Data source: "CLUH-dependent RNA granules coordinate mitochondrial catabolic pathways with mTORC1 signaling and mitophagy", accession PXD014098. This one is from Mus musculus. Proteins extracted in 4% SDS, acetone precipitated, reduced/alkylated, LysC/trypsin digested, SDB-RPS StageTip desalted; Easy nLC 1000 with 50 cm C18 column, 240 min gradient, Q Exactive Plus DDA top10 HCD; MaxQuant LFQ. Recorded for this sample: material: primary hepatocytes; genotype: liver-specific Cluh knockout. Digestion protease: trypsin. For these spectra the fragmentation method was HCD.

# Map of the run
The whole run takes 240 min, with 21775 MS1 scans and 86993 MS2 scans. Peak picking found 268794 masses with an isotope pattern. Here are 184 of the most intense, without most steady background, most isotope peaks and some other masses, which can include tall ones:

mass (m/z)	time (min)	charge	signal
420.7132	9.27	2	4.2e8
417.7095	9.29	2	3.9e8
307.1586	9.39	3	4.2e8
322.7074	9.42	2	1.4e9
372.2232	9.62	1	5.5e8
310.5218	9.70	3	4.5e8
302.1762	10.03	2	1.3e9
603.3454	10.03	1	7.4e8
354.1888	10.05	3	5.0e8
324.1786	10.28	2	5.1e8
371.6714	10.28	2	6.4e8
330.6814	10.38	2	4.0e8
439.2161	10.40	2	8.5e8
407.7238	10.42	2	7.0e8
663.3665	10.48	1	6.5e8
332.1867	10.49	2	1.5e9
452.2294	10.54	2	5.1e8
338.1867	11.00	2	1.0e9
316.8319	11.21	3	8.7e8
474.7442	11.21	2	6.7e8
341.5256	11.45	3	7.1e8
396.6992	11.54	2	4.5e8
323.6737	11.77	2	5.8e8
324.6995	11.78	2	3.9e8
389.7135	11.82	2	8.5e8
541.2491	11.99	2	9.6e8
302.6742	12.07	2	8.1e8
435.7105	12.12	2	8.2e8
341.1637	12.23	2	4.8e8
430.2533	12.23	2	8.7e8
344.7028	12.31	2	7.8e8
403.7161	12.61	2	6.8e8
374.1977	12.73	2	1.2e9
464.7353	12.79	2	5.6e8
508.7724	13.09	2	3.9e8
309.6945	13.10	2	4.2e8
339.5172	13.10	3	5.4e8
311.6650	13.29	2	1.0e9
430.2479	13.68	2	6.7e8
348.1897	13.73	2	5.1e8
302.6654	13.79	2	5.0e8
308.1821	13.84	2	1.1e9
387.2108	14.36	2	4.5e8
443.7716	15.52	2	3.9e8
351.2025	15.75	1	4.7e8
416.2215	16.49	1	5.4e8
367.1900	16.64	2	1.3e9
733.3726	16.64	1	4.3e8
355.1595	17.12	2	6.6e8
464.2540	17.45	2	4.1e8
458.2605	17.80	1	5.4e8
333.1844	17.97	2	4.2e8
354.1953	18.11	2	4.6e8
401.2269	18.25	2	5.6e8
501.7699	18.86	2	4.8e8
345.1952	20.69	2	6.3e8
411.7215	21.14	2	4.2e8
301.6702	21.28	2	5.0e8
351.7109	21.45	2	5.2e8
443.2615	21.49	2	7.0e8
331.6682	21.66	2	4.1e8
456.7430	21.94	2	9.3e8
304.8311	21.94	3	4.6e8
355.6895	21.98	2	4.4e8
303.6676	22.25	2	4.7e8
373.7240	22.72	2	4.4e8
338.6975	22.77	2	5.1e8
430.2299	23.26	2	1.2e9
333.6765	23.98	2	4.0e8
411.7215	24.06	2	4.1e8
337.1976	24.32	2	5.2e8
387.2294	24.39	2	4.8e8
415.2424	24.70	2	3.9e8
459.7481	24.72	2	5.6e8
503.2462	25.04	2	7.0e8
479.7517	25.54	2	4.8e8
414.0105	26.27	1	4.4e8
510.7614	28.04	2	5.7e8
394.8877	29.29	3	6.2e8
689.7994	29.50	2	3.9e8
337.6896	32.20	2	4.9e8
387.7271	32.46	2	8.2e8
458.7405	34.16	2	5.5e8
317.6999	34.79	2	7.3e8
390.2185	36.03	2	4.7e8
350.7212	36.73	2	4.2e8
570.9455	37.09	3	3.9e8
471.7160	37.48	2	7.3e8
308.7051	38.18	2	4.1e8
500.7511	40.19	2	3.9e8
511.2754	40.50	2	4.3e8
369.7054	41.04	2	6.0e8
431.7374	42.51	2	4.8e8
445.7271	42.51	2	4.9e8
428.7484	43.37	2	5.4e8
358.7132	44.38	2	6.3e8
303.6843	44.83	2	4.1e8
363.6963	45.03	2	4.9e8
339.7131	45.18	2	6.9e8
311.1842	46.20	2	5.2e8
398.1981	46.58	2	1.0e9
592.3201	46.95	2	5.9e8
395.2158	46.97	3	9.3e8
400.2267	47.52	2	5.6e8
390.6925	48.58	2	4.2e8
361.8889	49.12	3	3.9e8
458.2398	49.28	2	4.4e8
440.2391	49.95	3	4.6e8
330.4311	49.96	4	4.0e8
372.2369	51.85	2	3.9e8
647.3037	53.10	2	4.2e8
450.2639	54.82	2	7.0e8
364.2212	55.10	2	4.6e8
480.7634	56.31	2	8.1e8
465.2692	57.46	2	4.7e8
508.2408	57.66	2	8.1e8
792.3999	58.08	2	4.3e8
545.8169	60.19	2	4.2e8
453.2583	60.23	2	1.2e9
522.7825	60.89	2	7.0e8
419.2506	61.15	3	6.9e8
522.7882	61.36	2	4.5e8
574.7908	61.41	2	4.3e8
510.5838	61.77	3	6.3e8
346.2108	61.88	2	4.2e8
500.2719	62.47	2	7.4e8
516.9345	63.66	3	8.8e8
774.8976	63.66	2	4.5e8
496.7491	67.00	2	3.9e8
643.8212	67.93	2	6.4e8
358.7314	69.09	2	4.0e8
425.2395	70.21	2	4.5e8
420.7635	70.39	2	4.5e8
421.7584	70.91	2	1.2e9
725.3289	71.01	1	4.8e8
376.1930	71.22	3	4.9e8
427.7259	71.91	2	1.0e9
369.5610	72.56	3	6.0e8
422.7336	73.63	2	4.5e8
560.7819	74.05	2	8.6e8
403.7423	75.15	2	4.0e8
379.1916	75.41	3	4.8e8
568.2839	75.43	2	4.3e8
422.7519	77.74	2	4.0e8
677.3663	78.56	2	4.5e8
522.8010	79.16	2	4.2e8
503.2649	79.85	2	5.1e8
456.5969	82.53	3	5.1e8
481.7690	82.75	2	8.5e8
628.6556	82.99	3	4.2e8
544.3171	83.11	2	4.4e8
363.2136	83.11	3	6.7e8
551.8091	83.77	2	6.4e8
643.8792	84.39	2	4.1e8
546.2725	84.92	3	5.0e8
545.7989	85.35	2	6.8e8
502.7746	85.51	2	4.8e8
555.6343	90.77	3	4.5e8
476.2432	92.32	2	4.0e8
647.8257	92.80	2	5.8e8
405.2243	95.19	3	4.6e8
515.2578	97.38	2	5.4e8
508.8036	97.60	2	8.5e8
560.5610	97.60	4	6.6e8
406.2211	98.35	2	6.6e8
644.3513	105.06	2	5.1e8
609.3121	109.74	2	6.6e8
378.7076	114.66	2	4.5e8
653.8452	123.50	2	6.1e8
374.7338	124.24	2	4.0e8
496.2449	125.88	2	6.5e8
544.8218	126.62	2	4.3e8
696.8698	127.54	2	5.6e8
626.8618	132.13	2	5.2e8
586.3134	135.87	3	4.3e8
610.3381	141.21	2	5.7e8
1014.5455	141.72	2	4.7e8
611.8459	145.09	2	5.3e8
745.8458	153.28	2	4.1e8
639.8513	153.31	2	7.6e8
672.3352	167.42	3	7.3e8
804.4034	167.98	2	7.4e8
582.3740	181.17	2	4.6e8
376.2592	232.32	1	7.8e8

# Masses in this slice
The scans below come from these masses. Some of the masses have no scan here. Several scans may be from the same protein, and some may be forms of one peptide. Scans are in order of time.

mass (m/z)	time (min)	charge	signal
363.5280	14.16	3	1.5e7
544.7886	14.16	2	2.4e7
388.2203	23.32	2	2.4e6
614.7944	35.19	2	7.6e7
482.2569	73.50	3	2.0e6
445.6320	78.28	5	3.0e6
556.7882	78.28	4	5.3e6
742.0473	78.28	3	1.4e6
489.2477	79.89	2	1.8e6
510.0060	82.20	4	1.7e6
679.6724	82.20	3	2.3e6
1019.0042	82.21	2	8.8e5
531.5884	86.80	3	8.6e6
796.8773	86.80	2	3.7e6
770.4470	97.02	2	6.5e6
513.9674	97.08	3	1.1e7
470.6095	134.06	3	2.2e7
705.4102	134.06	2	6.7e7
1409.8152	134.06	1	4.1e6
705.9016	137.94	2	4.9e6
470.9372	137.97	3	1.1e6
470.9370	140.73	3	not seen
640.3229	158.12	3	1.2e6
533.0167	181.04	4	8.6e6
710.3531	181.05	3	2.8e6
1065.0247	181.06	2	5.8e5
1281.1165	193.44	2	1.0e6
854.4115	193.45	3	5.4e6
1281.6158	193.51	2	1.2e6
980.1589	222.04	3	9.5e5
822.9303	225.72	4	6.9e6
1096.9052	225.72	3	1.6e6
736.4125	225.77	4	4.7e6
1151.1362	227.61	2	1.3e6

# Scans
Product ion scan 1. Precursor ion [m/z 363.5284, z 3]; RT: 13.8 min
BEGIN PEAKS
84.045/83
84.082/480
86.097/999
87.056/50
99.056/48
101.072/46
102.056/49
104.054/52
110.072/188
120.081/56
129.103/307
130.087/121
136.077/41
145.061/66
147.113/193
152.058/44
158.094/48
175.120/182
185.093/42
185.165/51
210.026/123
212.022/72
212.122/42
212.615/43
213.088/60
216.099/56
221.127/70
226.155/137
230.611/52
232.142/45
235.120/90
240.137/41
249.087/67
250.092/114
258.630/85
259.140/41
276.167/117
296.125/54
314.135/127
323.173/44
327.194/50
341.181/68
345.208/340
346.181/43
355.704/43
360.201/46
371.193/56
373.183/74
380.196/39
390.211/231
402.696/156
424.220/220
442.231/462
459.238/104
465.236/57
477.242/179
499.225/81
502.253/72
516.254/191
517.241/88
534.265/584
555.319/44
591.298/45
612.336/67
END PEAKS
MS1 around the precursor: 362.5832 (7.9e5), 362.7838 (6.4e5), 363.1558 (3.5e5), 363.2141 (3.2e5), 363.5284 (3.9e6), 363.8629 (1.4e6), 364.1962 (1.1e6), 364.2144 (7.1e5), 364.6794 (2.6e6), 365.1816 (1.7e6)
Explained peaks:
175.120  y1 +R
276.167  y2 +T
390.211  y3 +N
477.242  y4 +S
534.265  y5 +G
226.155  b2 +KP
341.181  b3 +D
442.231  b4 +T
555.319  b5 +L
612.336  b6 +G
158.094  y1-NH3
259.140  y2-NH3
373.183  y3-NH3
230.611  y4-NH3²⁺
516.254  y5-H2O
517.241  y5-NH3
258.630  y5-H2O²⁺
323.173  b3-H2O
424.220  b4-H2O
212.615  b4-H2O²⁺
145.061  GS internal
185.093  PD-CO internal
213.088  PD internal
216.099  NT internal
296.125  PDT-H2O internal
314.135  PDT internal
84.082  Imm-K-NH3
86.097  Imm-L/I
87.056  Imm-N
First choice: KPDTLGSNTR
Posterior probability: 99%

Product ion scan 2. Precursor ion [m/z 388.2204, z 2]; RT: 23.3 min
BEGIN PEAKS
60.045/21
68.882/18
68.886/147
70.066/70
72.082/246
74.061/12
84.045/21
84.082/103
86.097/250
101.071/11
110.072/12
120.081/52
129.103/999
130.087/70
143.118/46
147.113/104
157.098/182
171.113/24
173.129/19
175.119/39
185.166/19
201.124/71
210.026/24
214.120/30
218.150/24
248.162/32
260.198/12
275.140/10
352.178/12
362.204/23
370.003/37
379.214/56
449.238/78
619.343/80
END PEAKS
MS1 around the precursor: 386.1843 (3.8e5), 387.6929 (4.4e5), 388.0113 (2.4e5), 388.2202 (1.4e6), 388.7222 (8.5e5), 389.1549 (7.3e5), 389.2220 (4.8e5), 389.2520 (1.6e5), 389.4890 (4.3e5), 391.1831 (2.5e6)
Explained peaks:
147.113  y1 +K
248.162  y2 +T
362.204  y3 +N
449.238  y4 +S
619.343  y6 +GL
157.098  b2 +GV
214.120  b3 +G
130.087  y1-NH3
129.103  a2
379.214  precursor-H2O²⁺
143.118  GL-CO internal
171.113  GL internal
173.129  LS-CO internal
201.124  LS internal
60.045  Imm-S
72.082  Imm-V
74.061  Imm-T
84.082  Imm-K-NH3
86.097  Imm-L/I
First choice: GVGLSNTK
Posterior probability: 99%

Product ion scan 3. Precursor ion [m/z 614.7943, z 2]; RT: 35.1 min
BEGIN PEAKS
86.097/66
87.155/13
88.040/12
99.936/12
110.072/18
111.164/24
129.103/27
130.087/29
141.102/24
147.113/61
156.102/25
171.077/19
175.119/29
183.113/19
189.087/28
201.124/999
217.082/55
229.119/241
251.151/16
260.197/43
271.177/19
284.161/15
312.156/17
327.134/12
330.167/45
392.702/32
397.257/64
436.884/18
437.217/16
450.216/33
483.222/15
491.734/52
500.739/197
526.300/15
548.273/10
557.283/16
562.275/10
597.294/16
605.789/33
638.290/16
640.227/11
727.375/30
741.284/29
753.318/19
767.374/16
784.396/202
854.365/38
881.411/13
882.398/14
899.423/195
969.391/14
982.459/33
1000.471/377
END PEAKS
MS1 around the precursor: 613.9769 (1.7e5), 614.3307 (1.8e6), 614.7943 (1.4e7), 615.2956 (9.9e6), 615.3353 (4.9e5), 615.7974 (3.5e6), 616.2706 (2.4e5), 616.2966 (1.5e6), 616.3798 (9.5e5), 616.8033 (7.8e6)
Explained peaks: no assignments
First choice: unidentified

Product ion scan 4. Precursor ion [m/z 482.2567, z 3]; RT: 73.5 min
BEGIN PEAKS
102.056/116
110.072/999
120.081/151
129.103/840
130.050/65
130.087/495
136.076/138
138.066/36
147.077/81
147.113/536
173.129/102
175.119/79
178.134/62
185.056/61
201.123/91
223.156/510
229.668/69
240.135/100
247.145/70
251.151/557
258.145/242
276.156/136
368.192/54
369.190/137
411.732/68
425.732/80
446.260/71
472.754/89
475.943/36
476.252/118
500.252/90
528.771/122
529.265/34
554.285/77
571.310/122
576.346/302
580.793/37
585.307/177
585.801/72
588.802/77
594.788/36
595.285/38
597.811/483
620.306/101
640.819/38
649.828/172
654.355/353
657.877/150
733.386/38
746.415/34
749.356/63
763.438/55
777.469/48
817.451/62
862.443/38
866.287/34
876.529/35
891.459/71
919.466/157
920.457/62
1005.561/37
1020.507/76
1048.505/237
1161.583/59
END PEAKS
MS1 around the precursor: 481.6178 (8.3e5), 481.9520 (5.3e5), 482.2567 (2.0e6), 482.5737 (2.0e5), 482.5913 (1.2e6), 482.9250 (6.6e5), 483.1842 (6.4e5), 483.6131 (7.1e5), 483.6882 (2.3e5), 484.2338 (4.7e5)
Explained peaks:
147.113  y1 +K
276.156  y2 +E
446.260  y4 +GL
597.811  y11²⁺
654.355  y12²⁺ +L
251.151  b2 +HL
500.252  b9²⁺
528.771  b10²⁺ +G
585.307  b11²⁺ +L
649.828  b12²⁺ +E
129.103  y1-H2O
130.087  y1-NH3
258.145  y2-H2O
588.802  y11-H2O²⁺
640.819  b12-H2O²⁺
223.156  a2
476.252  precursor-H2O³⁺
173.129  LS-CO internal
201.123  LS internal
102.056  Imm-E
110.072  Imm-H
120.081  Imm-F
First choice: HLSSGFRVDGLEK
Posterior probability: 99%

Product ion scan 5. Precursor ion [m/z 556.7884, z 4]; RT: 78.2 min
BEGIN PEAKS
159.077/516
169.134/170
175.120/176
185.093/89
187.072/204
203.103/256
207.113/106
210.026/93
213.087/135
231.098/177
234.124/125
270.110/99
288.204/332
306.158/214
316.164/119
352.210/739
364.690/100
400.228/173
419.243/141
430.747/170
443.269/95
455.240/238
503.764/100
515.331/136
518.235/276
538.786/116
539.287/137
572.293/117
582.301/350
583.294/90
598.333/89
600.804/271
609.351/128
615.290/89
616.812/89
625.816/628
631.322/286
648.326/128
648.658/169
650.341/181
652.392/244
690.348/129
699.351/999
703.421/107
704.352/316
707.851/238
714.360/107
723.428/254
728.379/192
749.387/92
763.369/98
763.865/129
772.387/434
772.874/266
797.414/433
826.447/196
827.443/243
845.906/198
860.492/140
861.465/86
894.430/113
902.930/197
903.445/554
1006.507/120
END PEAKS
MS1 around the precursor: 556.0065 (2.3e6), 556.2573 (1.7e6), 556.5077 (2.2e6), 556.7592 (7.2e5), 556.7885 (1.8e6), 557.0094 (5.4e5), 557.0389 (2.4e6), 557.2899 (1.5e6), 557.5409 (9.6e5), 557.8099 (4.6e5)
Explained peaks:
175.120  y1 +R
288.204  y2 +L
515.331  y4 +QV
652.392  y5 +H
723.428  y6 +A
860.492  y7 +H
430.747  y7²⁺
538.786  y9²⁺ +SE
582.301  y10²⁺ +S
625.816  y11²⁺ +S
699.351  y12²⁺ +F
797.414  y14²⁺ +PV
903.445  y16²⁺ +PD
648.326  y17³⁺ +H
704.352  y19³⁺ +PA
419.243  b4
631.322  b6 +PD
316.164  b6²⁺
728.379  b7 +P
364.690  b7²⁺
827.443  b8 +V
616.812  y11-H2O²⁺
690.348  y12-H2O²⁺
185.093  PD-CO internal
213.087  PD internal
306.158  PAH internal
518.235  PAHPD internal
615.290  PAHPDP internal
539.287  y9²⁺ iso1
648.658  y17³⁺ iso1
First choice: IPAHPDPVFSSSEHAHQVLR
Posterior probability: 99%

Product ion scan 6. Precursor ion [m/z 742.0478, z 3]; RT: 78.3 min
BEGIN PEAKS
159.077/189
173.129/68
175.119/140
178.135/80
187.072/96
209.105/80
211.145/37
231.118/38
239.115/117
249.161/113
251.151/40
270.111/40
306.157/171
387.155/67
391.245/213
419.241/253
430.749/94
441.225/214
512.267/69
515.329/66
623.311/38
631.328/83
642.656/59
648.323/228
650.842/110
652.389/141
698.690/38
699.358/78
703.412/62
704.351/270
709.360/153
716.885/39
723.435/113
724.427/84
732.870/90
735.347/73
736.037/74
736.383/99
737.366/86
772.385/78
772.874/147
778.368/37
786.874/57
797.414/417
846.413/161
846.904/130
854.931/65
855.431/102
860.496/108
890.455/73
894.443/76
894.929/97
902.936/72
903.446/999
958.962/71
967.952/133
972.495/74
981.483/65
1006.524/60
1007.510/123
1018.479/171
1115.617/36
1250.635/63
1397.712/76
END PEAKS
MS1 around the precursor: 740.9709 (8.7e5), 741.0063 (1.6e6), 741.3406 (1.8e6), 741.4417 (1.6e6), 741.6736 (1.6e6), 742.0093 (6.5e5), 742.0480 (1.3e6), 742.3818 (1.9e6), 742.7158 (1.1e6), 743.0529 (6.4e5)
Same neutral mass as scan 5, at another charge and at about the same time. Recurring here: that scan's y5, y6, y7, y7²⁺, y12²⁺, y14²⁺, y16²⁺ and y17³⁺.
Explained peaks:
175.119  y1 +R
515.329  y4 +QVL
652.389  y5 +H
723.435  y6 +A
860.496  y7 +H
430.749  y7²⁺
1250.635  y11
1397.712  y12 +F
699.358  y12²⁺
797.414  y14²⁺ +PV
854.931  y15²⁺ +D
903.446  y16²⁺ +P
648.323  y17³⁺ +H
1007.510  y18²⁺ +A
211.145  b2 +IP
419.241  b4 +AH
631.328  b6 +PD
786.874  b15²⁺
972.495  y8-NH3
894.443  y16-H2O²⁺
894.929  y16-NH3²⁺
846.413  b16-H2O²⁺
391.245  a4
736.037  precursor-H2O³⁺
736.383  precursor-NH3³⁺
209.105  AH internal
306.157  PAH internal
855.431  y15²⁺ iso1
First choice: IPAHPDPVFSSSEHAHQVLR
Posterior probability: 99%

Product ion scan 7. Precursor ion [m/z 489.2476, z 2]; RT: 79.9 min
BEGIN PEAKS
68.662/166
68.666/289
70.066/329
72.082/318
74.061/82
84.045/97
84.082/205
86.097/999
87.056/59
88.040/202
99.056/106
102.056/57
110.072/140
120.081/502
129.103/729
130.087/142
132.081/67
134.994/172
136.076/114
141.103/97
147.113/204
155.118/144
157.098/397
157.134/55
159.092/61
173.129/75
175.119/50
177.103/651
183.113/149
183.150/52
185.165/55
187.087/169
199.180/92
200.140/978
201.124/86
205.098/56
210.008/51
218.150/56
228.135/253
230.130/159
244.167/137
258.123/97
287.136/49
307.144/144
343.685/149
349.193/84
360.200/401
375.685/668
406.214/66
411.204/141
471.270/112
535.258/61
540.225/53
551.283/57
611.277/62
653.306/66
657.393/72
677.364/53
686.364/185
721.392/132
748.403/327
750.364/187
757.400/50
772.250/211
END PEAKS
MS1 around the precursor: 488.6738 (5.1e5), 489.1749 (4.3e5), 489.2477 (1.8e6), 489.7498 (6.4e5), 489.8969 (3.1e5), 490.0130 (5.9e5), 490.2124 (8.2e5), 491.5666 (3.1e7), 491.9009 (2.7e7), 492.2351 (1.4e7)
Explained peaks: no assignments
First choice: no reliable match

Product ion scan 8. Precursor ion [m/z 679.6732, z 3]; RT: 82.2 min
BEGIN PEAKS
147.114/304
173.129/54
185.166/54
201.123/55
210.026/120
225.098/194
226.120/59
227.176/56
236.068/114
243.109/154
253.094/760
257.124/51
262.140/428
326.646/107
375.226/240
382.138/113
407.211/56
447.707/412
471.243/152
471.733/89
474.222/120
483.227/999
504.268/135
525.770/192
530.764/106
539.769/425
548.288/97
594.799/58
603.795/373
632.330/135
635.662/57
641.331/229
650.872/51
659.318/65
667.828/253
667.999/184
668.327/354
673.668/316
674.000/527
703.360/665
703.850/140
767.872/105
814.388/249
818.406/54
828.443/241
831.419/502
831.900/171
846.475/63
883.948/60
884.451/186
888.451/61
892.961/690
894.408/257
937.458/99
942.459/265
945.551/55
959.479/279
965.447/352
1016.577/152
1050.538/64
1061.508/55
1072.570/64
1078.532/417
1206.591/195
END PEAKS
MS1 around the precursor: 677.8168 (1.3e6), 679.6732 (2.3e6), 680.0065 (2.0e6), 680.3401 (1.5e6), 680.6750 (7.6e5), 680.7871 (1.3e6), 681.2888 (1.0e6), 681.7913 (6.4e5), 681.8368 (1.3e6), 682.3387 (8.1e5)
Explained peaks:
147.114  y1 +K
262.140  y2 +D
375.226  y3 +I
504.268  y4 +E
632.330  y5 +Q
703.360  y6 +A
831.419  y7 +Q
959.479  y8 +Q
1072.570  y9 +L
828.443  y14²⁺
892.961  y15²⁺ +E
641.331  y16³⁺ +H
253.094  b2 +DH
382.138  b3 +E
326.646  b5²⁺ +NR
894.408  b7 +LE
447.707  b7²⁺
965.447  b8 +A
483.227  b8²⁺
1078.532  b9 +L
539.769  b9²⁺
1206.591  b10 +Q
603.795  b10²⁺
667.828  b11²⁺ +Q
831.900  b14²⁺ +AQE
888.451  b15²⁺ +I
814.388  y7-NH3
407.211  y7-H2O²⁺
942.459  y8-NH3
471.243  y8-H2O²⁺
471.733  y8-NH3²⁺
883.948  y15-H2O²⁺
884.451  y15-NH3²⁺
474.222  b8-H2O²⁺
1061.508  b9-NH3
530.764  b9-H2O²⁺
594.799  b10-H2O²⁺
659.318  b11-NH3²⁺
225.098  a2
937.458  a8
1050.538  a9
673.668  precursor-H2O³⁺
674.000  precursor-NH3³⁺
257.124  QQ internal
668.327  b11²⁺ iso1
First choice: DHENRLEALQQAQEIDK
Posterior probability: 99%

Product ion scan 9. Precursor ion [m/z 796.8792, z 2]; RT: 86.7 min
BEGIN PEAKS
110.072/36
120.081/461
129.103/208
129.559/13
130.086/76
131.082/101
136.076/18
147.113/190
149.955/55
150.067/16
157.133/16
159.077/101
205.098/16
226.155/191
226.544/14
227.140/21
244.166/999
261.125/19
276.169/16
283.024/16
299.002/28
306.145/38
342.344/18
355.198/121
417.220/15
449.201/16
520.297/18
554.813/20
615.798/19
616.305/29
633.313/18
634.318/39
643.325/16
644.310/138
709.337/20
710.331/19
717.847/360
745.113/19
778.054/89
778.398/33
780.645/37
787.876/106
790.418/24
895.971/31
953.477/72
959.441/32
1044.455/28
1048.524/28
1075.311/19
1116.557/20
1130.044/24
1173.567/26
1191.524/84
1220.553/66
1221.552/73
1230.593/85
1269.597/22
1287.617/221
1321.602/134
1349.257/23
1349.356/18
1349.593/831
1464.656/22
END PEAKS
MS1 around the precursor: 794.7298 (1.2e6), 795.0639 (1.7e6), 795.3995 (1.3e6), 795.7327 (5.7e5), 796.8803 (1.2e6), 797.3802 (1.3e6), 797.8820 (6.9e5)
Explained peaks:
147.113  y1 +K
244.166  y2 +P
634.318  y6
790.418  y7 +R
953.477  y8 +Y
1116.557  y9 +Y
1173.567  y10 +G
1230.593  y11 +G
615.798  y11²⁺
1287.617  y12 +G
644.310  y12²⁺
717.847  y13²⁺ +F
159.077  b2 +SA
306.145  b3 +F
959.441  b9
1220.553  b12 +GGF
1349.593  b13 +E
129.103  y1-H2O
130.086  y1-NH3
226.155  y2-H2O
227.140  y2-NH3
355.198  y3-H2O
616.305  y6-H2O
1269.597  y12-H2O
709.337  y13-NH3²⁺
131.082  a2
1321.602  a13
787.876  precursor-H2O²⁺
205.098  FG internal
120.081  Imm-F
136.076  Imm-Y
1221.552  b12 iso1
First choice: SAFGGGYYRGGFEPK
Posterior probability: 99%

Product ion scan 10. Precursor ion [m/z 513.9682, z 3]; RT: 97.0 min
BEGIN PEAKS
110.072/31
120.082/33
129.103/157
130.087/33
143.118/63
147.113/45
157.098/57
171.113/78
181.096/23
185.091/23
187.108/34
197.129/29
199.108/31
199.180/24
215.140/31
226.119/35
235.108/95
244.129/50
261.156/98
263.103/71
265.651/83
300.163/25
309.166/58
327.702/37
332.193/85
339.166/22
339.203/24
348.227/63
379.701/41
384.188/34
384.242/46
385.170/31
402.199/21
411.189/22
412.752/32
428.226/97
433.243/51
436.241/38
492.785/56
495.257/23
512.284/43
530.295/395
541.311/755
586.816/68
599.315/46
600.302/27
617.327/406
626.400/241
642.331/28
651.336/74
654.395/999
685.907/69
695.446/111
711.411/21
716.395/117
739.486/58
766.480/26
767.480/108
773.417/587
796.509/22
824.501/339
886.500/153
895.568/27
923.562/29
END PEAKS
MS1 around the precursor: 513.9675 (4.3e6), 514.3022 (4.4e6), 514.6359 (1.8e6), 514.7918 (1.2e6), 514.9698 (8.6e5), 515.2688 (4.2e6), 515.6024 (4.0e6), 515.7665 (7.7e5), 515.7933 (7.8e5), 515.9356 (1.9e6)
Explained peaks:
147.113  y1 +K
261.156  y2 +N
332.193  y3 +A
433.243  y4 +T
530.295  y5 +P
265.651  y5²⁺
617.327  y6 +S
309.166  y6²⁺
716.395  y7 +V
773.417  y8 +G
886.500  y9 +L
428.226  b4
541.311  b5 +L
654.395  b6 +I
327.702  b6²⁺
767.480  b7 +L
384.242  b7²⁺
824.501  b8 +G
412.752  b8²⁺
923.562  b9 +V
129.103  y1-H2O
130.087  y1-NH3
244.129  y2-NH3
512.284  y5-H2O
599.315  y6-H2O
600.302  y6-NH3
300.163  y6-H2O²⁺
626.400  a6
739.486  a7
796.509  a8
143.118  LG-CO internal
157.098  GV internal
171.113  LG internal
181.096  PT-H2O internal
185.091  SP internal
187.108  VS internal
199.108  PT internal
384.188  PTAN internal
First choice: REAALILGVSPTANK
Posterior probability: 99%

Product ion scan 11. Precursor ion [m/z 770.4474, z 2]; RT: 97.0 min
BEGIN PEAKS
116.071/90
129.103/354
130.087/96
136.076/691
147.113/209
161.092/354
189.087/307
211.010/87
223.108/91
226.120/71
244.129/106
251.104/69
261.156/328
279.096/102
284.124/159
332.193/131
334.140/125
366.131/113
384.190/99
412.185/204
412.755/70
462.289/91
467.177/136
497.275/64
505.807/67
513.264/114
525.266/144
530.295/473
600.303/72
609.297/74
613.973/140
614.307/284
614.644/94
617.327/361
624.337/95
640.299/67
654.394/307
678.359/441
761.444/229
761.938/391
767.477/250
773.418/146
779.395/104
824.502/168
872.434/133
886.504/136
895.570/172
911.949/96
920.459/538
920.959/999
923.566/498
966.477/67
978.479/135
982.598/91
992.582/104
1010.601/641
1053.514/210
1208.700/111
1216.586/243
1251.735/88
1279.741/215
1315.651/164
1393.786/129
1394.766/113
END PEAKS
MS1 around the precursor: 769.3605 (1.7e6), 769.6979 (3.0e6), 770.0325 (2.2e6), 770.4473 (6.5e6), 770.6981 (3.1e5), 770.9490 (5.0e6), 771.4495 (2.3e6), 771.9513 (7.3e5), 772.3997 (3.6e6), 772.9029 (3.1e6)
The same neutral mass as scan 10, at another charge and at about the same time. The peaks in common include scan 10's b9, y1, y2, y3, y5, y6, y8 and y9.
Explained peaks:
147.113  y1 +K
261.156  y2 +N
332.193  y3 +A
530.295  y5 +PT
617.327  y6 +S
773.418  y8 +GV
886.504  y9 +L
654.394  b6
767.477  b7 +L
824.502  b8 +G
412.755  b8²⁺
923.566  b9 +V
462.289  b9²⁺
1010.601  b10 +S
505.807  b10²⁺
1208.700  b12 +PT
1279.741  b13 +A
1393.786  b14 +N
129.103  y1-H2O
130.087  y1-NH3
244.129  y2-NH3
513.264  y5-NH3
600.303  y6-NH3
992.582  b10-H2O
895.570  a9
761.444  precursor-H2O²⁺
761.938  precursor-NH3²⁺
384.190  PTAN internal
First choice: REAALILGVSPTANK
Posterior probability: 99%

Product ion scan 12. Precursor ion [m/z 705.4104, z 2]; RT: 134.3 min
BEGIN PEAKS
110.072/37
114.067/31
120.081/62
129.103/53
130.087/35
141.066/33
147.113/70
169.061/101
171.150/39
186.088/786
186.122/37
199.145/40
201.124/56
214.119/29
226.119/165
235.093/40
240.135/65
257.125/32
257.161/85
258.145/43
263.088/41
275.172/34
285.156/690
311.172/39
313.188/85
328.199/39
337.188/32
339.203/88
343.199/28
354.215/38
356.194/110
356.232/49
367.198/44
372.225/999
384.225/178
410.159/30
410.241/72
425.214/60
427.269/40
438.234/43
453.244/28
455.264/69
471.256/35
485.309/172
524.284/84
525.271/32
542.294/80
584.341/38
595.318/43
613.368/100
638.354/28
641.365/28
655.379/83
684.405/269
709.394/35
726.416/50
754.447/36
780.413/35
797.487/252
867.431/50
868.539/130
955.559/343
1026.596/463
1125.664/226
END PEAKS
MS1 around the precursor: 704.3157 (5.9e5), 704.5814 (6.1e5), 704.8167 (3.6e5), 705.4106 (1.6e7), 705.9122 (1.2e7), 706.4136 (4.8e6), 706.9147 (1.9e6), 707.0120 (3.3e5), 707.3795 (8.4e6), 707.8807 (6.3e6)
Explained peaks:
147.113  y1 +K
275.172  y2 +Q
372.225  y3 +P
485.309  y4 +I
613.368  y5 +Q
684.405  y6 +A
797.487  y7 +L
955.559  y9 +SA
1026.596  y10 +A
1125.664  y11 +V
186.088  b2 +AN
285.156  b3 +V
384.225  b4 +V
455.264  b5 +A
542.294  b6 +S
726.416  b8 +AL
129.103  y1-H2O
130.087  y1-NH3
258.145  y2-NH3
354.215  y3-H2O
169.061  b2-NH3
367.198  b4-NH3
438.234  b5-NH3
524.284  b6-H2O
525.271  b6-NH3
595.318  b7-H2O
709.394  b8-NH3
257.161  a3
356.232  a4
427.269  a5
171.150  VV-CO internal
186.122  NV-CO internal
199.145  VV internal
214.119  NV internal
226.119  PQ internal
313.188  NVV internal
339.203  QIP internal
343.199  ASAL internal
410.241  AQIP internal
First choice: ANVVASALAQIPQK
Posterior probability: 99%

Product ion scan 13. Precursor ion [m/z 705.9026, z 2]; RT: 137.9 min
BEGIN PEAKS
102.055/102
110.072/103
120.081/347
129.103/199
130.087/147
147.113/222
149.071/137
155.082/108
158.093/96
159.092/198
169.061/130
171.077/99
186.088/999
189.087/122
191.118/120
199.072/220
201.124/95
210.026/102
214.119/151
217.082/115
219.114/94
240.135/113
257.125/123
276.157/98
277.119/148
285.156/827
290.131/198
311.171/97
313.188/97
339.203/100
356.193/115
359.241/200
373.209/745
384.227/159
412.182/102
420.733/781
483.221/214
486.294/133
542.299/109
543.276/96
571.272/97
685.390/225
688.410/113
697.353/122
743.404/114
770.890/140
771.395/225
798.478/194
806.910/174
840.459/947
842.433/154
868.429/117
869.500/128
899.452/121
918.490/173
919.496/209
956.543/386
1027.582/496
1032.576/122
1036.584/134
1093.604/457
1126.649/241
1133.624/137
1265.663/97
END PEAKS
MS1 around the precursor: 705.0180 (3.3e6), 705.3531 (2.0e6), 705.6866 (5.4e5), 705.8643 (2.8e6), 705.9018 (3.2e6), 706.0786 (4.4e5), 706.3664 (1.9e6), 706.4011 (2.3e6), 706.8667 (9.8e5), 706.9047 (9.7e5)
Compared with scan 12, this peptide measures about 0.98 Da heavier. The peaks in common include scan 12's b2, b3, b4, b6 and y1. Moved by the same mass: scan 12's y2 to 276.157, y3 to 373.209, y4 to 486.294, y6 to 685.390, y7 to 798.478.
Explained peaks:
147.113  y1 +K
276.157  y2 +Q(deam)
373.209  y3 +P
486.294  y4 +I
685.390  y6 +AQ
798.478  y7 +L
956.543  y9 +SA
1027.582  y10 +A
1126.649  y11 +V
186.088  b2 +AN
285.156  b3 +V
384.227  b4 +V
542.299  b6 +AS
129.103  y1-H2O
130.087  y1-NH3
169.061  b2-NH3
158.093  a2
313.188  NVV internal
339.203  QIP internal
First choice: ANVVASALAQIPQ(deam)K
Posterior probability: 99%

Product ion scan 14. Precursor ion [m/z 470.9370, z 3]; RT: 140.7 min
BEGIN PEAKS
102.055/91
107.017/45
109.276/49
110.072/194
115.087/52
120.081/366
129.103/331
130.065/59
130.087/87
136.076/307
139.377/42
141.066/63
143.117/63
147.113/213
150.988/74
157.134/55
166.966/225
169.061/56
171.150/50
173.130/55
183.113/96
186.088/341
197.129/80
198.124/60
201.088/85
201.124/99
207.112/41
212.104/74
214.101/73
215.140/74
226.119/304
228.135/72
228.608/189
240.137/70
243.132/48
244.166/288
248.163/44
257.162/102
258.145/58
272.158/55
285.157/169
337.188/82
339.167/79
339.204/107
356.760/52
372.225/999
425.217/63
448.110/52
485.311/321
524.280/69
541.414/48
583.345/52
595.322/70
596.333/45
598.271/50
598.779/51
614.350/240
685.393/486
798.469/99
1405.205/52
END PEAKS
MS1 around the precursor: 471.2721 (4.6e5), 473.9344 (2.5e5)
The same neutral mass as scan 13, in a different charge state, but 3 min later. A modification may sit on another residue here, which would move the fragments between the two sites. Shared peaks include that scan's b2, b3, y1, y6 and y7.
Explained peaks:
147.113  y1 +K
372.225  y3 +PQ
485.311  y4 +I
614.350  y5 +Q(deam)
685.393  y6 +A
798.469  y7 +L
186.088  b2 +AN
285.157  b3 +V
129.103  y1-H2O
130.087  y1-NH3
258.145  y2-NH3
169.061  b2-NH3
524.280  b6-H2O
595.322  b7-H2O
257.162  a3
198.124  PQ-CO internal
201.088  AQ(deam) internal
226.119  PQ internal
339.204  IPQ internal
First choice: ANVVASALAQ(deam)IPQK
Posterior probability: 99%

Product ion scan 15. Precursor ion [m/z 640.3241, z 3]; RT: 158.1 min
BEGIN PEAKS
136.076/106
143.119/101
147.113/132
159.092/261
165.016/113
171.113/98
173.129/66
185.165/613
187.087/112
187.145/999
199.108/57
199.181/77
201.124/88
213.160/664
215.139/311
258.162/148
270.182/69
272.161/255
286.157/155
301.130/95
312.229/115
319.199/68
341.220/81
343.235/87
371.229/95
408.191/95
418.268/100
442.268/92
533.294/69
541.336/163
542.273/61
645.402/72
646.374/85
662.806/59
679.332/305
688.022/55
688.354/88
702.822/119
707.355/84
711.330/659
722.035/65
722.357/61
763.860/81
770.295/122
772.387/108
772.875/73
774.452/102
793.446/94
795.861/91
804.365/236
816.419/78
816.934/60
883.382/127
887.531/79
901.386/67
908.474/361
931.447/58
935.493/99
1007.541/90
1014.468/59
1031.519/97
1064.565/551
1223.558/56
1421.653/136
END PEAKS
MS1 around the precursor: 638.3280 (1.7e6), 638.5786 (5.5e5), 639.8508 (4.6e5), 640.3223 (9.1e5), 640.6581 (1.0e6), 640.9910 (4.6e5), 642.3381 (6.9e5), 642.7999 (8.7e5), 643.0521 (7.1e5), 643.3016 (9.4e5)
Explained peaks:
147.113  y1 +K
408.191  y3 +NM(ox)
707.355  y5 +WI
931.447  y7 +SH
1223.558  y9 +EY
662.806  y10²⁺ +T
1421.653  y11 +P
711.330  y11²⁺
804.365  y12²⁺ +W
213.160  b2 +VL
312.229  b3 +V
679.332  y11-CH4SO²⁺
702.822  y11-NH3²⁺
795.861  y12-NH3²⁺
185.165  a2
136.076  Imm-Y
159.092  Imm-W
First choice: VLVWPTEYSHWINM(ox)K
Posterior probability: 99%
Probably co-isolated: TLGVDFIDVATK (2+, m/z 639.85): b2 215.139, b3 272.161, y3 319.199, b4 371.229, y4 418.268, y5 533.294, y6 646.374, y7 793.446, y8 908.474, y9 1007.541, y10 1064.565

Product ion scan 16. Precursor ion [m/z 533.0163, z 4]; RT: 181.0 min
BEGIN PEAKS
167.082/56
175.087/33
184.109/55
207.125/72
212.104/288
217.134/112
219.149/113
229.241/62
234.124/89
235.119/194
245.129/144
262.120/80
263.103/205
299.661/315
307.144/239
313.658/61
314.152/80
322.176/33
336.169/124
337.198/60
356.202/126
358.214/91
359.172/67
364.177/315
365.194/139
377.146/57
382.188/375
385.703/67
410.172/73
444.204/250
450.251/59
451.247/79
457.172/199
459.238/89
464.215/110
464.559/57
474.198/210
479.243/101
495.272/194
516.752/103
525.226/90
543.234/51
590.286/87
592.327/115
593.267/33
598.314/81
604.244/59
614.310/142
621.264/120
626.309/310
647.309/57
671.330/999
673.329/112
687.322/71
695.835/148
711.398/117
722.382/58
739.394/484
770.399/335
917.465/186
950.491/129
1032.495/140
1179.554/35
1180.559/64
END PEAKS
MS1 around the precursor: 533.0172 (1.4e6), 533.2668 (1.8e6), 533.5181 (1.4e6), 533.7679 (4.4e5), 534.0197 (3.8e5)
Explained peaks:
307.144  y2 +C(cam)K
444.204  y3 +H
614.310  y5 +GL
671.330  y6 +G
336.169  y6²⁺
770.399  y7 +V
385.703  y7²⁺
917.465  y8 +F
459.238  y8²⁺
1032.495  y9 +D
516.752  y9²⁺
1179.554  y10 +F
590.286  y10²⁺
647.309  y11²⁺ +N
695.835  y12²⁺ +P
245.129  b2 +FP
382.188  b3 +H
479.243  b4 +P
626.309  b5 +F
313.658  b5²⁺
739.394  b6 +L
950.491  b8 +PN
687.322  y12-NH3²⁺
364.177  b3-H2O
217.134  a2
451.247  a4
598.314  a5
711.398  a6
184.109  PN-CO internal
207.125  PH-CO internal
212.104  PN internal
234.124  NF-CO internal
235.119  PH internal
262.120  NF internal
263.103  FD internal
358.214  PFL internal
359.172  PNF internal
365.194  GGLH internal
377.146  NFD internal
410.172  FDF internal
474.198  PNFD internal
495.272  HPFL internal
592.327  PHPFL internal
621.264  PNFDF internal
First choice: FPHPFLPNFDFVGGLHC(cam)K
Posterior probability: 99%

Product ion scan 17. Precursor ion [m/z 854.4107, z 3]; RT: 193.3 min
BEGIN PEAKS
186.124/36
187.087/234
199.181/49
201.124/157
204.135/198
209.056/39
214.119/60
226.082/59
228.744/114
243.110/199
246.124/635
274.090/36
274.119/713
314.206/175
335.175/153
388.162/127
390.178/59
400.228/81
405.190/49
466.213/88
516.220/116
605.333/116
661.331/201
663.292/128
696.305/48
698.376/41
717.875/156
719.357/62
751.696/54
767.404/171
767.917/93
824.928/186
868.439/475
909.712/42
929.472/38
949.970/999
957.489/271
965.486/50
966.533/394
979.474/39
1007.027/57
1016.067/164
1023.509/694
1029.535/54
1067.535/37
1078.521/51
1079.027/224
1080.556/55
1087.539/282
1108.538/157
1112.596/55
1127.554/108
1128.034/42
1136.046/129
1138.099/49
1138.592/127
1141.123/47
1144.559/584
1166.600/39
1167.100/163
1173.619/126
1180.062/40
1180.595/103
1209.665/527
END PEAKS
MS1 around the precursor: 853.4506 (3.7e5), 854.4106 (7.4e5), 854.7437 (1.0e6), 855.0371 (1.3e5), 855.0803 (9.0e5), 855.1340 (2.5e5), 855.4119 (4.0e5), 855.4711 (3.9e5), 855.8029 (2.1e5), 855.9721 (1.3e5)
Explained peaks:
204.135  y2 +GK
335.175  y3 +M
466.213  y4 +M
696.305  y6 +TE
1108.538  y10
661.331  y12²⁺ +GR
717.875  y13²⁺ +L
767.404  y14²⁺ +V
824.928  y15²⁺ +D
868.439  y16²⁺ +S
949.970  y17²⁺ +Y
1023.509  y18²⁺ +F
1087.539  y19²⁺ +Q
1144.559  y20²⁺ +N
274.119  b2 +SW
388.162  b3 +N
516.220  b4 +Q
663.292  b5 +F
186.124  y2-H2O
1078.521  y19-H2O²⁺
1079.027  y19-NH3²⁺
1136.046  y20-NH3²⁺
246.124  a2
243.110  NQ internal
390.178  NQF internal
First choice: SWNQFYSDVLGRPTTLTEMMGK
Posterior probability: 99%

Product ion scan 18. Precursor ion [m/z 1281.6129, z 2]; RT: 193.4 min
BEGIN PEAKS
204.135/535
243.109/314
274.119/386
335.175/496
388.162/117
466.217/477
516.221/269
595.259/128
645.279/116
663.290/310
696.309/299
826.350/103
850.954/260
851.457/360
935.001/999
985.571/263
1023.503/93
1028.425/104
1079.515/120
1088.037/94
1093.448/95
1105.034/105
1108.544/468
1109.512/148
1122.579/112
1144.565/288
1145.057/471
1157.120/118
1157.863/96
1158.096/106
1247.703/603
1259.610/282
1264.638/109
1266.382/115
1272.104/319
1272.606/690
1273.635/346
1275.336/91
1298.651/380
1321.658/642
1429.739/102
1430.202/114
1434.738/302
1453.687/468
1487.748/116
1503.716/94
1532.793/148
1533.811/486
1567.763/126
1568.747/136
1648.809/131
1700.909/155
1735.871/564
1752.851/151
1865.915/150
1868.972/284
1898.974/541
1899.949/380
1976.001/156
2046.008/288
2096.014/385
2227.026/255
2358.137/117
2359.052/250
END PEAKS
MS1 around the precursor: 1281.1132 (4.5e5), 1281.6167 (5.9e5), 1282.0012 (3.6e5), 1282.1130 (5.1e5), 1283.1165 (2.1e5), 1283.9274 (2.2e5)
Explained peaks:
204.135  y2 +GK
335.175  y3 +M
466.217  y4 +M
595.259  y5 +E
696.309  y6 +T
1108.544  y10
1264.638  y11 +R
1321.658  y12 +G
1434.738  y13 +L
1533.811  y14 +V
1735.871  y16 +SD
2046.008  y18 +FY
1023.503  y18²⁺
1144.565  y20²⁺ +NQ
274.119  b2 +SW
388.162  b3 +N
516.221  b4 +Q
663.290  b5 +F
826.350  b6 +Y
1028.425  b8 +SD
1453.687  b12
1752.851  b15 +PTT
1865.915  b16 +L
2096.014  b18 +TE
2227.026  b19 +M
645.279  b5-H2O
1105.034  b19-H2O²⁺
1272.104  precursor-H2O²⁺
1272.606  precursor-NH3²⁺
243.109  NQ internal
1145.057  y20²⁺ iso1
First choice: SWNQFYSDVLGRPTTLTEMMGK with an M+1 precursor
Posterior probability: 99%

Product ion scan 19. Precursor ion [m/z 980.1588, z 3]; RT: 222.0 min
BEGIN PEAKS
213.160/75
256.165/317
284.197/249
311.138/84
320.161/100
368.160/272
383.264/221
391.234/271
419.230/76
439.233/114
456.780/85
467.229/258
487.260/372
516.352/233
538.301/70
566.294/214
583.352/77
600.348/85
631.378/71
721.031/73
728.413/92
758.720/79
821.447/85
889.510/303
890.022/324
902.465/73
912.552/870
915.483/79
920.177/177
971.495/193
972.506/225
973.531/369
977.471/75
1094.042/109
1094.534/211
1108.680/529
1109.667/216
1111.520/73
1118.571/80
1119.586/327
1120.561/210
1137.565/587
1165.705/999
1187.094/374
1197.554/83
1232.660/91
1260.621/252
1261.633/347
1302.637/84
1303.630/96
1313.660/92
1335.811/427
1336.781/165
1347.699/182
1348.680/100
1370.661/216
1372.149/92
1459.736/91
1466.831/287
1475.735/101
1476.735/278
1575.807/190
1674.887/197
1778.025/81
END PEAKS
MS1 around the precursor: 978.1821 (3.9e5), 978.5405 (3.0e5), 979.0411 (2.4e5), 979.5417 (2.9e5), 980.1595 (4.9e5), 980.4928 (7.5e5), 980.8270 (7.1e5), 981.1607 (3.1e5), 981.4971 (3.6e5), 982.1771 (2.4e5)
Explained peaks: no assignments
First choice: no confident match

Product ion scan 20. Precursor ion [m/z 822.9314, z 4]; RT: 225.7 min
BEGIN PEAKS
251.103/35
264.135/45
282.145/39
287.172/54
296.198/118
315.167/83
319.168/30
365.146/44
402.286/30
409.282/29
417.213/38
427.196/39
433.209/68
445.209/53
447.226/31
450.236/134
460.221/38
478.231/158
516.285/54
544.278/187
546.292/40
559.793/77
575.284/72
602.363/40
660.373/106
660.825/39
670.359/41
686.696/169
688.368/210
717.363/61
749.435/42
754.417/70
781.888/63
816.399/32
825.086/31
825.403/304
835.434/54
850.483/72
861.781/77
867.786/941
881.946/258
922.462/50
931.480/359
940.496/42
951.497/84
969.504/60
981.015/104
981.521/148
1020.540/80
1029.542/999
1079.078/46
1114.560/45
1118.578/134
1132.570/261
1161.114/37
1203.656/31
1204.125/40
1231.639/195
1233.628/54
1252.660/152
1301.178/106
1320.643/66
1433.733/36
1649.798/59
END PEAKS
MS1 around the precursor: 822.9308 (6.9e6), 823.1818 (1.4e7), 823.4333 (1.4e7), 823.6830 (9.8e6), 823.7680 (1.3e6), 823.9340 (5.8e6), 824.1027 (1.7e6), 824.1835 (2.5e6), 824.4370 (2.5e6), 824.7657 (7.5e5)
Explained peaks:
402.286  y3 +RVK
602.363  y5 +AE
749.435  y6 +F
850.483  y7 +T
981.521  y8 +M
1118.578  y9 +H
559.793  y9²⁺
1320.643  y11 +SD
660.825  y11²⁺
1433.733  y12 +L
717.363  y12²⁺
781.888  y13²⁺ +E
1649.798  y14 +S
825.403  y14²⁺
881.946  y15²⁺ +L
931.480  y16²⁺ +V
981.015  y17²⁺ +V
1029.542  y18²⁺ +P
686.696  y18³⁺
1079.078  y19²⁺ +V
1204.125  y21²⁺ +SY
1252.660  y22²⁺ +P
835.434  y22³⁺
1301.178  y23²⁺ +P
867.786  y23³⁺
251.103  b2 +YS
365.146  b4 +GG
478.231  b5 +L
575.284  b6 +P
688.368  b7 +L
969.504  b10 +PPS
1132.570  b11 +Y
1231.639  b12 +V
816.399  y14-H2O²⁺
1020.540  y18-H2O²⁺
460.221  b5-H2O
670.359  b7-H2O
951.497  b10-H2O
1114.560  b11-H2O
450.236  a5
660.373  a7
264.135  PPS-H2O internal
282.145  PPS internal
296.198  VPV internal
315.167  SGGL internal
409.282  PVVL internal
445.209  PPSY internal
447.226  PSYV internal
544.278  PPSYV internal
First choice: YSGGLPLPPSYVPVVLSELSDHMTFAERVK
Posterior probability: 99%

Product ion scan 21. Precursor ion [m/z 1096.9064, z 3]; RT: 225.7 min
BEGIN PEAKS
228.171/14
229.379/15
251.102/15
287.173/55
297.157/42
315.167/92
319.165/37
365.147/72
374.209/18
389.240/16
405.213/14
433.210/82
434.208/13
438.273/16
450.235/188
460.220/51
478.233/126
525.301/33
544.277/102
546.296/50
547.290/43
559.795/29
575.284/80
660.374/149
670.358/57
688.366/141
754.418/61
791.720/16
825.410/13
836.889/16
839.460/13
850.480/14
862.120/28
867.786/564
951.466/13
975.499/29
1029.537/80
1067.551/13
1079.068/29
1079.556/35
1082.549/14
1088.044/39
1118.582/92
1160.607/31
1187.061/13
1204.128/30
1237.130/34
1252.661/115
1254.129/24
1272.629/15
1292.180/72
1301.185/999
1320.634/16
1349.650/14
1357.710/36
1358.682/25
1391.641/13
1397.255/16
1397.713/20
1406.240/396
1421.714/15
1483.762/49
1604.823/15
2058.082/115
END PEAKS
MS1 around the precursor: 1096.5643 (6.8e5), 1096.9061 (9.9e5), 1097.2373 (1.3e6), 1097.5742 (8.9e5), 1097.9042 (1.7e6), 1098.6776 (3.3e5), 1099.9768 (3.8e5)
Same neutral mass as scan 20, at another charge and at about the same time. Recurring here: that scan's y9²⁺, y11, y14²⁺, y18²⁺, y19²⁺, y21²⁺, y22²⁺ and y23²⁺.
Explained peaks:
850.480  y7
1118.582  y9 +HM
559.795  y9²⁺
1320.634  y11 +SD
825.410  y14²⁺ +SEL
2058.082  y18
1029.537  y18²⁺
1079.068  y19²⁺ +V
1160.607  y20²⁺ +Y
1204.128  y21²⁺ +S
1252.661  y22²⁺ +P
1301.185  y23²⁺ +P
1357.710  y24²⁺ +L
1406.240  y25²⁺ +P
251.102  b2 +YS
365.147  b4 +GG
478.233  b5 +L
575.284  b6 +P
688.366  b7 +L
228.171  y2-H2O
1292.180  y23-H2O²⁺
1397.255  y25-H2O²⁺
1397.713  y25-NH3²⁺
460.220  b5-H2O
670.358  b7-H2O
450.235  a5
547.290  a6
660.374  a7
315.167  SGGL internal
544.277  PPSYV internal
First choice: YSGGLPLPPSYVPVVLSELSDHMTFAERVK
Posterior probability: 90%

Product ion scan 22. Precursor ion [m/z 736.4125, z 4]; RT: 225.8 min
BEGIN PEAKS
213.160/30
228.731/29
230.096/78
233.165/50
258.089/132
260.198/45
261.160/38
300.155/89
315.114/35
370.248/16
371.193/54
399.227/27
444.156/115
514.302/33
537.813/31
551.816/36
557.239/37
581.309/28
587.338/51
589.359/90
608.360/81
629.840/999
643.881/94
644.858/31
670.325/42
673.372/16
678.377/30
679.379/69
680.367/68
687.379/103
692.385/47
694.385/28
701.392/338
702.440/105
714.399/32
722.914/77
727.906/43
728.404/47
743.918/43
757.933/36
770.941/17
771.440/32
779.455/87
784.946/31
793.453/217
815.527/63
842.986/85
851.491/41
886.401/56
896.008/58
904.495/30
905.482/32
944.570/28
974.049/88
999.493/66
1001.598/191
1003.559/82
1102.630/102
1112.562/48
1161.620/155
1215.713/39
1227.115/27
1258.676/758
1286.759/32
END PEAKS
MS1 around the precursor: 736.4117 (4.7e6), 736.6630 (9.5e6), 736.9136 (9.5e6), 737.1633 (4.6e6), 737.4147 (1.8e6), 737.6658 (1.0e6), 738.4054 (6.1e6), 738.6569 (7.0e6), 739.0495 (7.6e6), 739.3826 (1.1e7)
Explained peaks:
260.198  y2 +LK
589.359  y5 +SEL
702.440  y6 +L
815.527  y7 +L
944.570  y8 +E
1001.598  y9 +G
1161.620  y10 +C(cam)
581.309  y10²⁺
1258.676  y11 +P
629.840  y11²⁺
679.379  y12²⁺ +V
771.440  y14²⁺ +AL
370.248  b3 +KLQ
514.302  b5 +GS
904.495  b8 +KFD
1003.559  b9 +V
1102.630  b10 +V
551.816  b10²⁺
1215.713  b11 +L
608.360  b11²⁺
1286.759  b12 +A
643.881  b12²⁺
701.392  b13²⁺ +D
793.453  b15²⁺ +AL
842.986  b16²⁺ +V
692.385  b13-H2O²⁺
727.906  b14-H2O²⁺
728.404  b14-NH3²⁺
784.946  b15-NH3²⁺
213.160  VL internal
230.096  PC(cam)-CO internal
258.089  PC(cam) internal
300.155  LAD internal
315.114  PC(cam)G internal
371.193  LADA internal
399.227  VLAD internal
444.156  PC(cam)GE internal
557.239  PC(cam)GEL internal
670.325  PC(cam)GELL internal
First choice: KLQGSKFDVVLADALVPC(cam)GELLSELLK
Posterior probability: 99%

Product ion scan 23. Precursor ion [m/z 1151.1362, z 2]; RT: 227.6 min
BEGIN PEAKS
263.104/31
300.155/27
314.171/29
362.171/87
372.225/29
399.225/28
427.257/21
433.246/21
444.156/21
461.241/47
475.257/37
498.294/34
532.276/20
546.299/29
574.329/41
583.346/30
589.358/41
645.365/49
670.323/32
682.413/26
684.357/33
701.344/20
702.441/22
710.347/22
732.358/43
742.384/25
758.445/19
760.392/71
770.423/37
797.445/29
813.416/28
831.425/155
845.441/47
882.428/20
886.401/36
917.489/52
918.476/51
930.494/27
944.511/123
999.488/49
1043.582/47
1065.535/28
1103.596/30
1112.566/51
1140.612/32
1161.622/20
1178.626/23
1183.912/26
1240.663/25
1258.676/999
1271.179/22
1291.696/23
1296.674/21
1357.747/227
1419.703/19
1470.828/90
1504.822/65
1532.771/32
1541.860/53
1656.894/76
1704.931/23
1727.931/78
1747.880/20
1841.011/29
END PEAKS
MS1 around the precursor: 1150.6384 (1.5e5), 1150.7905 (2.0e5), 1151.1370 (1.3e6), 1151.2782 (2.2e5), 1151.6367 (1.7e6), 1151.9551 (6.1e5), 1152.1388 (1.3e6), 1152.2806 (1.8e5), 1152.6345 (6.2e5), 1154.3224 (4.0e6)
Against scan 22, this peptide measures about 641.36 Da lighter. The peaks in common include scan 22's y5, y6, y10 and y11.
Explained peaks:
589.358  y5
702.441  y6 +L
1161.622  y10
1258.676  y11 +P
1357.747  y12 +V
1470.828  y13 +L
1541.860  y14 +A
1656.894  y15 +D
1727.931  y16 +A
1841.011  y17 +L
263.104  b2 +FD
362.171  b3 +V
461.241  b4 +V
574.329  b5 +L
645.365  b6 +A
760.392  b7 +D
831.425  b8 +A
944.511  b9 +L
1043.582  b10 +V
1240.663  y11-H2O
742.384  b7-H2O
813.416  b8-H2O
433.246  a4
300.155  LAD internal
314.171  DVV internal
399.225  VLAD internal
427.257  DVVL internal
444.156  PC(cam)GE internal
670.323  PC(cam)GELL internal
First choice: FDVVLADALVPC(cam)GELLSELLK
Posterior probability: 90%

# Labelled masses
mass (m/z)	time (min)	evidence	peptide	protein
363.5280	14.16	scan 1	KPDTLGSNTR	Ugt2b1
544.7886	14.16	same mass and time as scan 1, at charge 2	KPDTLGSNTR	Ugt2b1
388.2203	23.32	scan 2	GVGLSNTK	Glce
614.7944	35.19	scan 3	not assigned	-
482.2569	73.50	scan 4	HLSSGFRVDGLEK	Glce
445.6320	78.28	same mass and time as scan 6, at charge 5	IPAHPDPVFSSSEHAHQVLR	Proc
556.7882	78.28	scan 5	IPAHPDPVFSSSEHAHQVLR	Proc
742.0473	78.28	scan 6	IPAHPDPVFSSSEHAHQVLR	Proc
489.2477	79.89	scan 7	not assigned	-
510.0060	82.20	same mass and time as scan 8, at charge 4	DHENRLEALQQAQEIDK	Nemf
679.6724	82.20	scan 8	DHENRLEALQQAQEIDK	Nemf
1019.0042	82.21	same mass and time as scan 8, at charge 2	DHENRLEALQQAQEIDK	Nemf
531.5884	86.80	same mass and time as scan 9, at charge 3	SAFGGGYYRGGFEPK	Dnajc19
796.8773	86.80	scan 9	SAFGGGYYRGGFEPK	Dnajc19
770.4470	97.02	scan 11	REAALILGVSPTANK	Dnajc19
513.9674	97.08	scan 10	REAALILGVSPTANK	Dnajc19
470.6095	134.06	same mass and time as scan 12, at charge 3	ANVVASALAQIPQK	Ugt2b1
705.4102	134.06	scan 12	ANVVASALAQIPQK	Ugt2b1
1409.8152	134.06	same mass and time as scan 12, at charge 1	ANVVASALAQIPQK	Ugt2b1
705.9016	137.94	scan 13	ANVVASALAQIPQ(deam)K	Ugt2b1
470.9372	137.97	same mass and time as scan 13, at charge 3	ANVVASALAQIPQ(deam)K	Ugt2b1
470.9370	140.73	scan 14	ANVVASALAQ(deam)IPQK	Ugt2b1
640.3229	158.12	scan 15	VLVWPTEYSHWINM(ox)K	Ugt2b1
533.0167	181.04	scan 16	FPHPFLPNFDFVGGLHC(cam)K	Ugt2b1
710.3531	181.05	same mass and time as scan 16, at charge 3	FPHPFLPNFDFVGGLHC(cam)K	Ugt2b1
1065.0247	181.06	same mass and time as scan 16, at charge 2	FPHPFLPNFDFVGGLHC(cam)K	Ugt2b1
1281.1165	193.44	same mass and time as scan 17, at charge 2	SWNQFYSDVLGRPTTLTEMMGK	Ugt2b1
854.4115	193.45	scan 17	SWNQFYSDVLGRPTTLTEMMGK	Ugt2b1
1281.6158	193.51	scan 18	SWNQFYSDVLGRPTTLTEMMGK with an M+1 precursor	Ugt2b1
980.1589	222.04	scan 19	not assigned	-
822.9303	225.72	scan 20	YSGGLPLPPSYVPVVLSELSDHMTFAERVK	Ugt2b1
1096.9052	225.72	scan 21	YSGGLPLPPSYVPVVLSELSDHMTFAERVK	Ugt2b1
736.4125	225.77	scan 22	KLQGSKFDVVLADALVPC(cam)GELLSELLK	Ugt2b1
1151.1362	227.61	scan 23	FDVVLADALVPC(cam)GELLSELLK	Ugt2b1

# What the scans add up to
- Scans 1, 12, 13, 14, 15, 16, 17, 18, 20, 21, 22 and 23: 8 peptides of UDP-glucuronosyltransferase (Ugt2b1, Q8R084). These scans cover residues 26-40, 140-166, 184-213, 232-253, 267-284, 322-335 and 344-353 of its 529 residues.
- Scans 2 and 4: 2 peptides of D-glucuronyl C5-epimerase (Glce, Q9EPS3). These scans cover residues 42-54 and 362-369 of its 618 residues.
- Scans 9, 10 and 11: 2 peptides of Mitochondrial import inner membrane translocase subunit TIM14 (Dnajc19, Q9CQV7). These scans cover residues 43-57 and 61-75 of its 116 residues.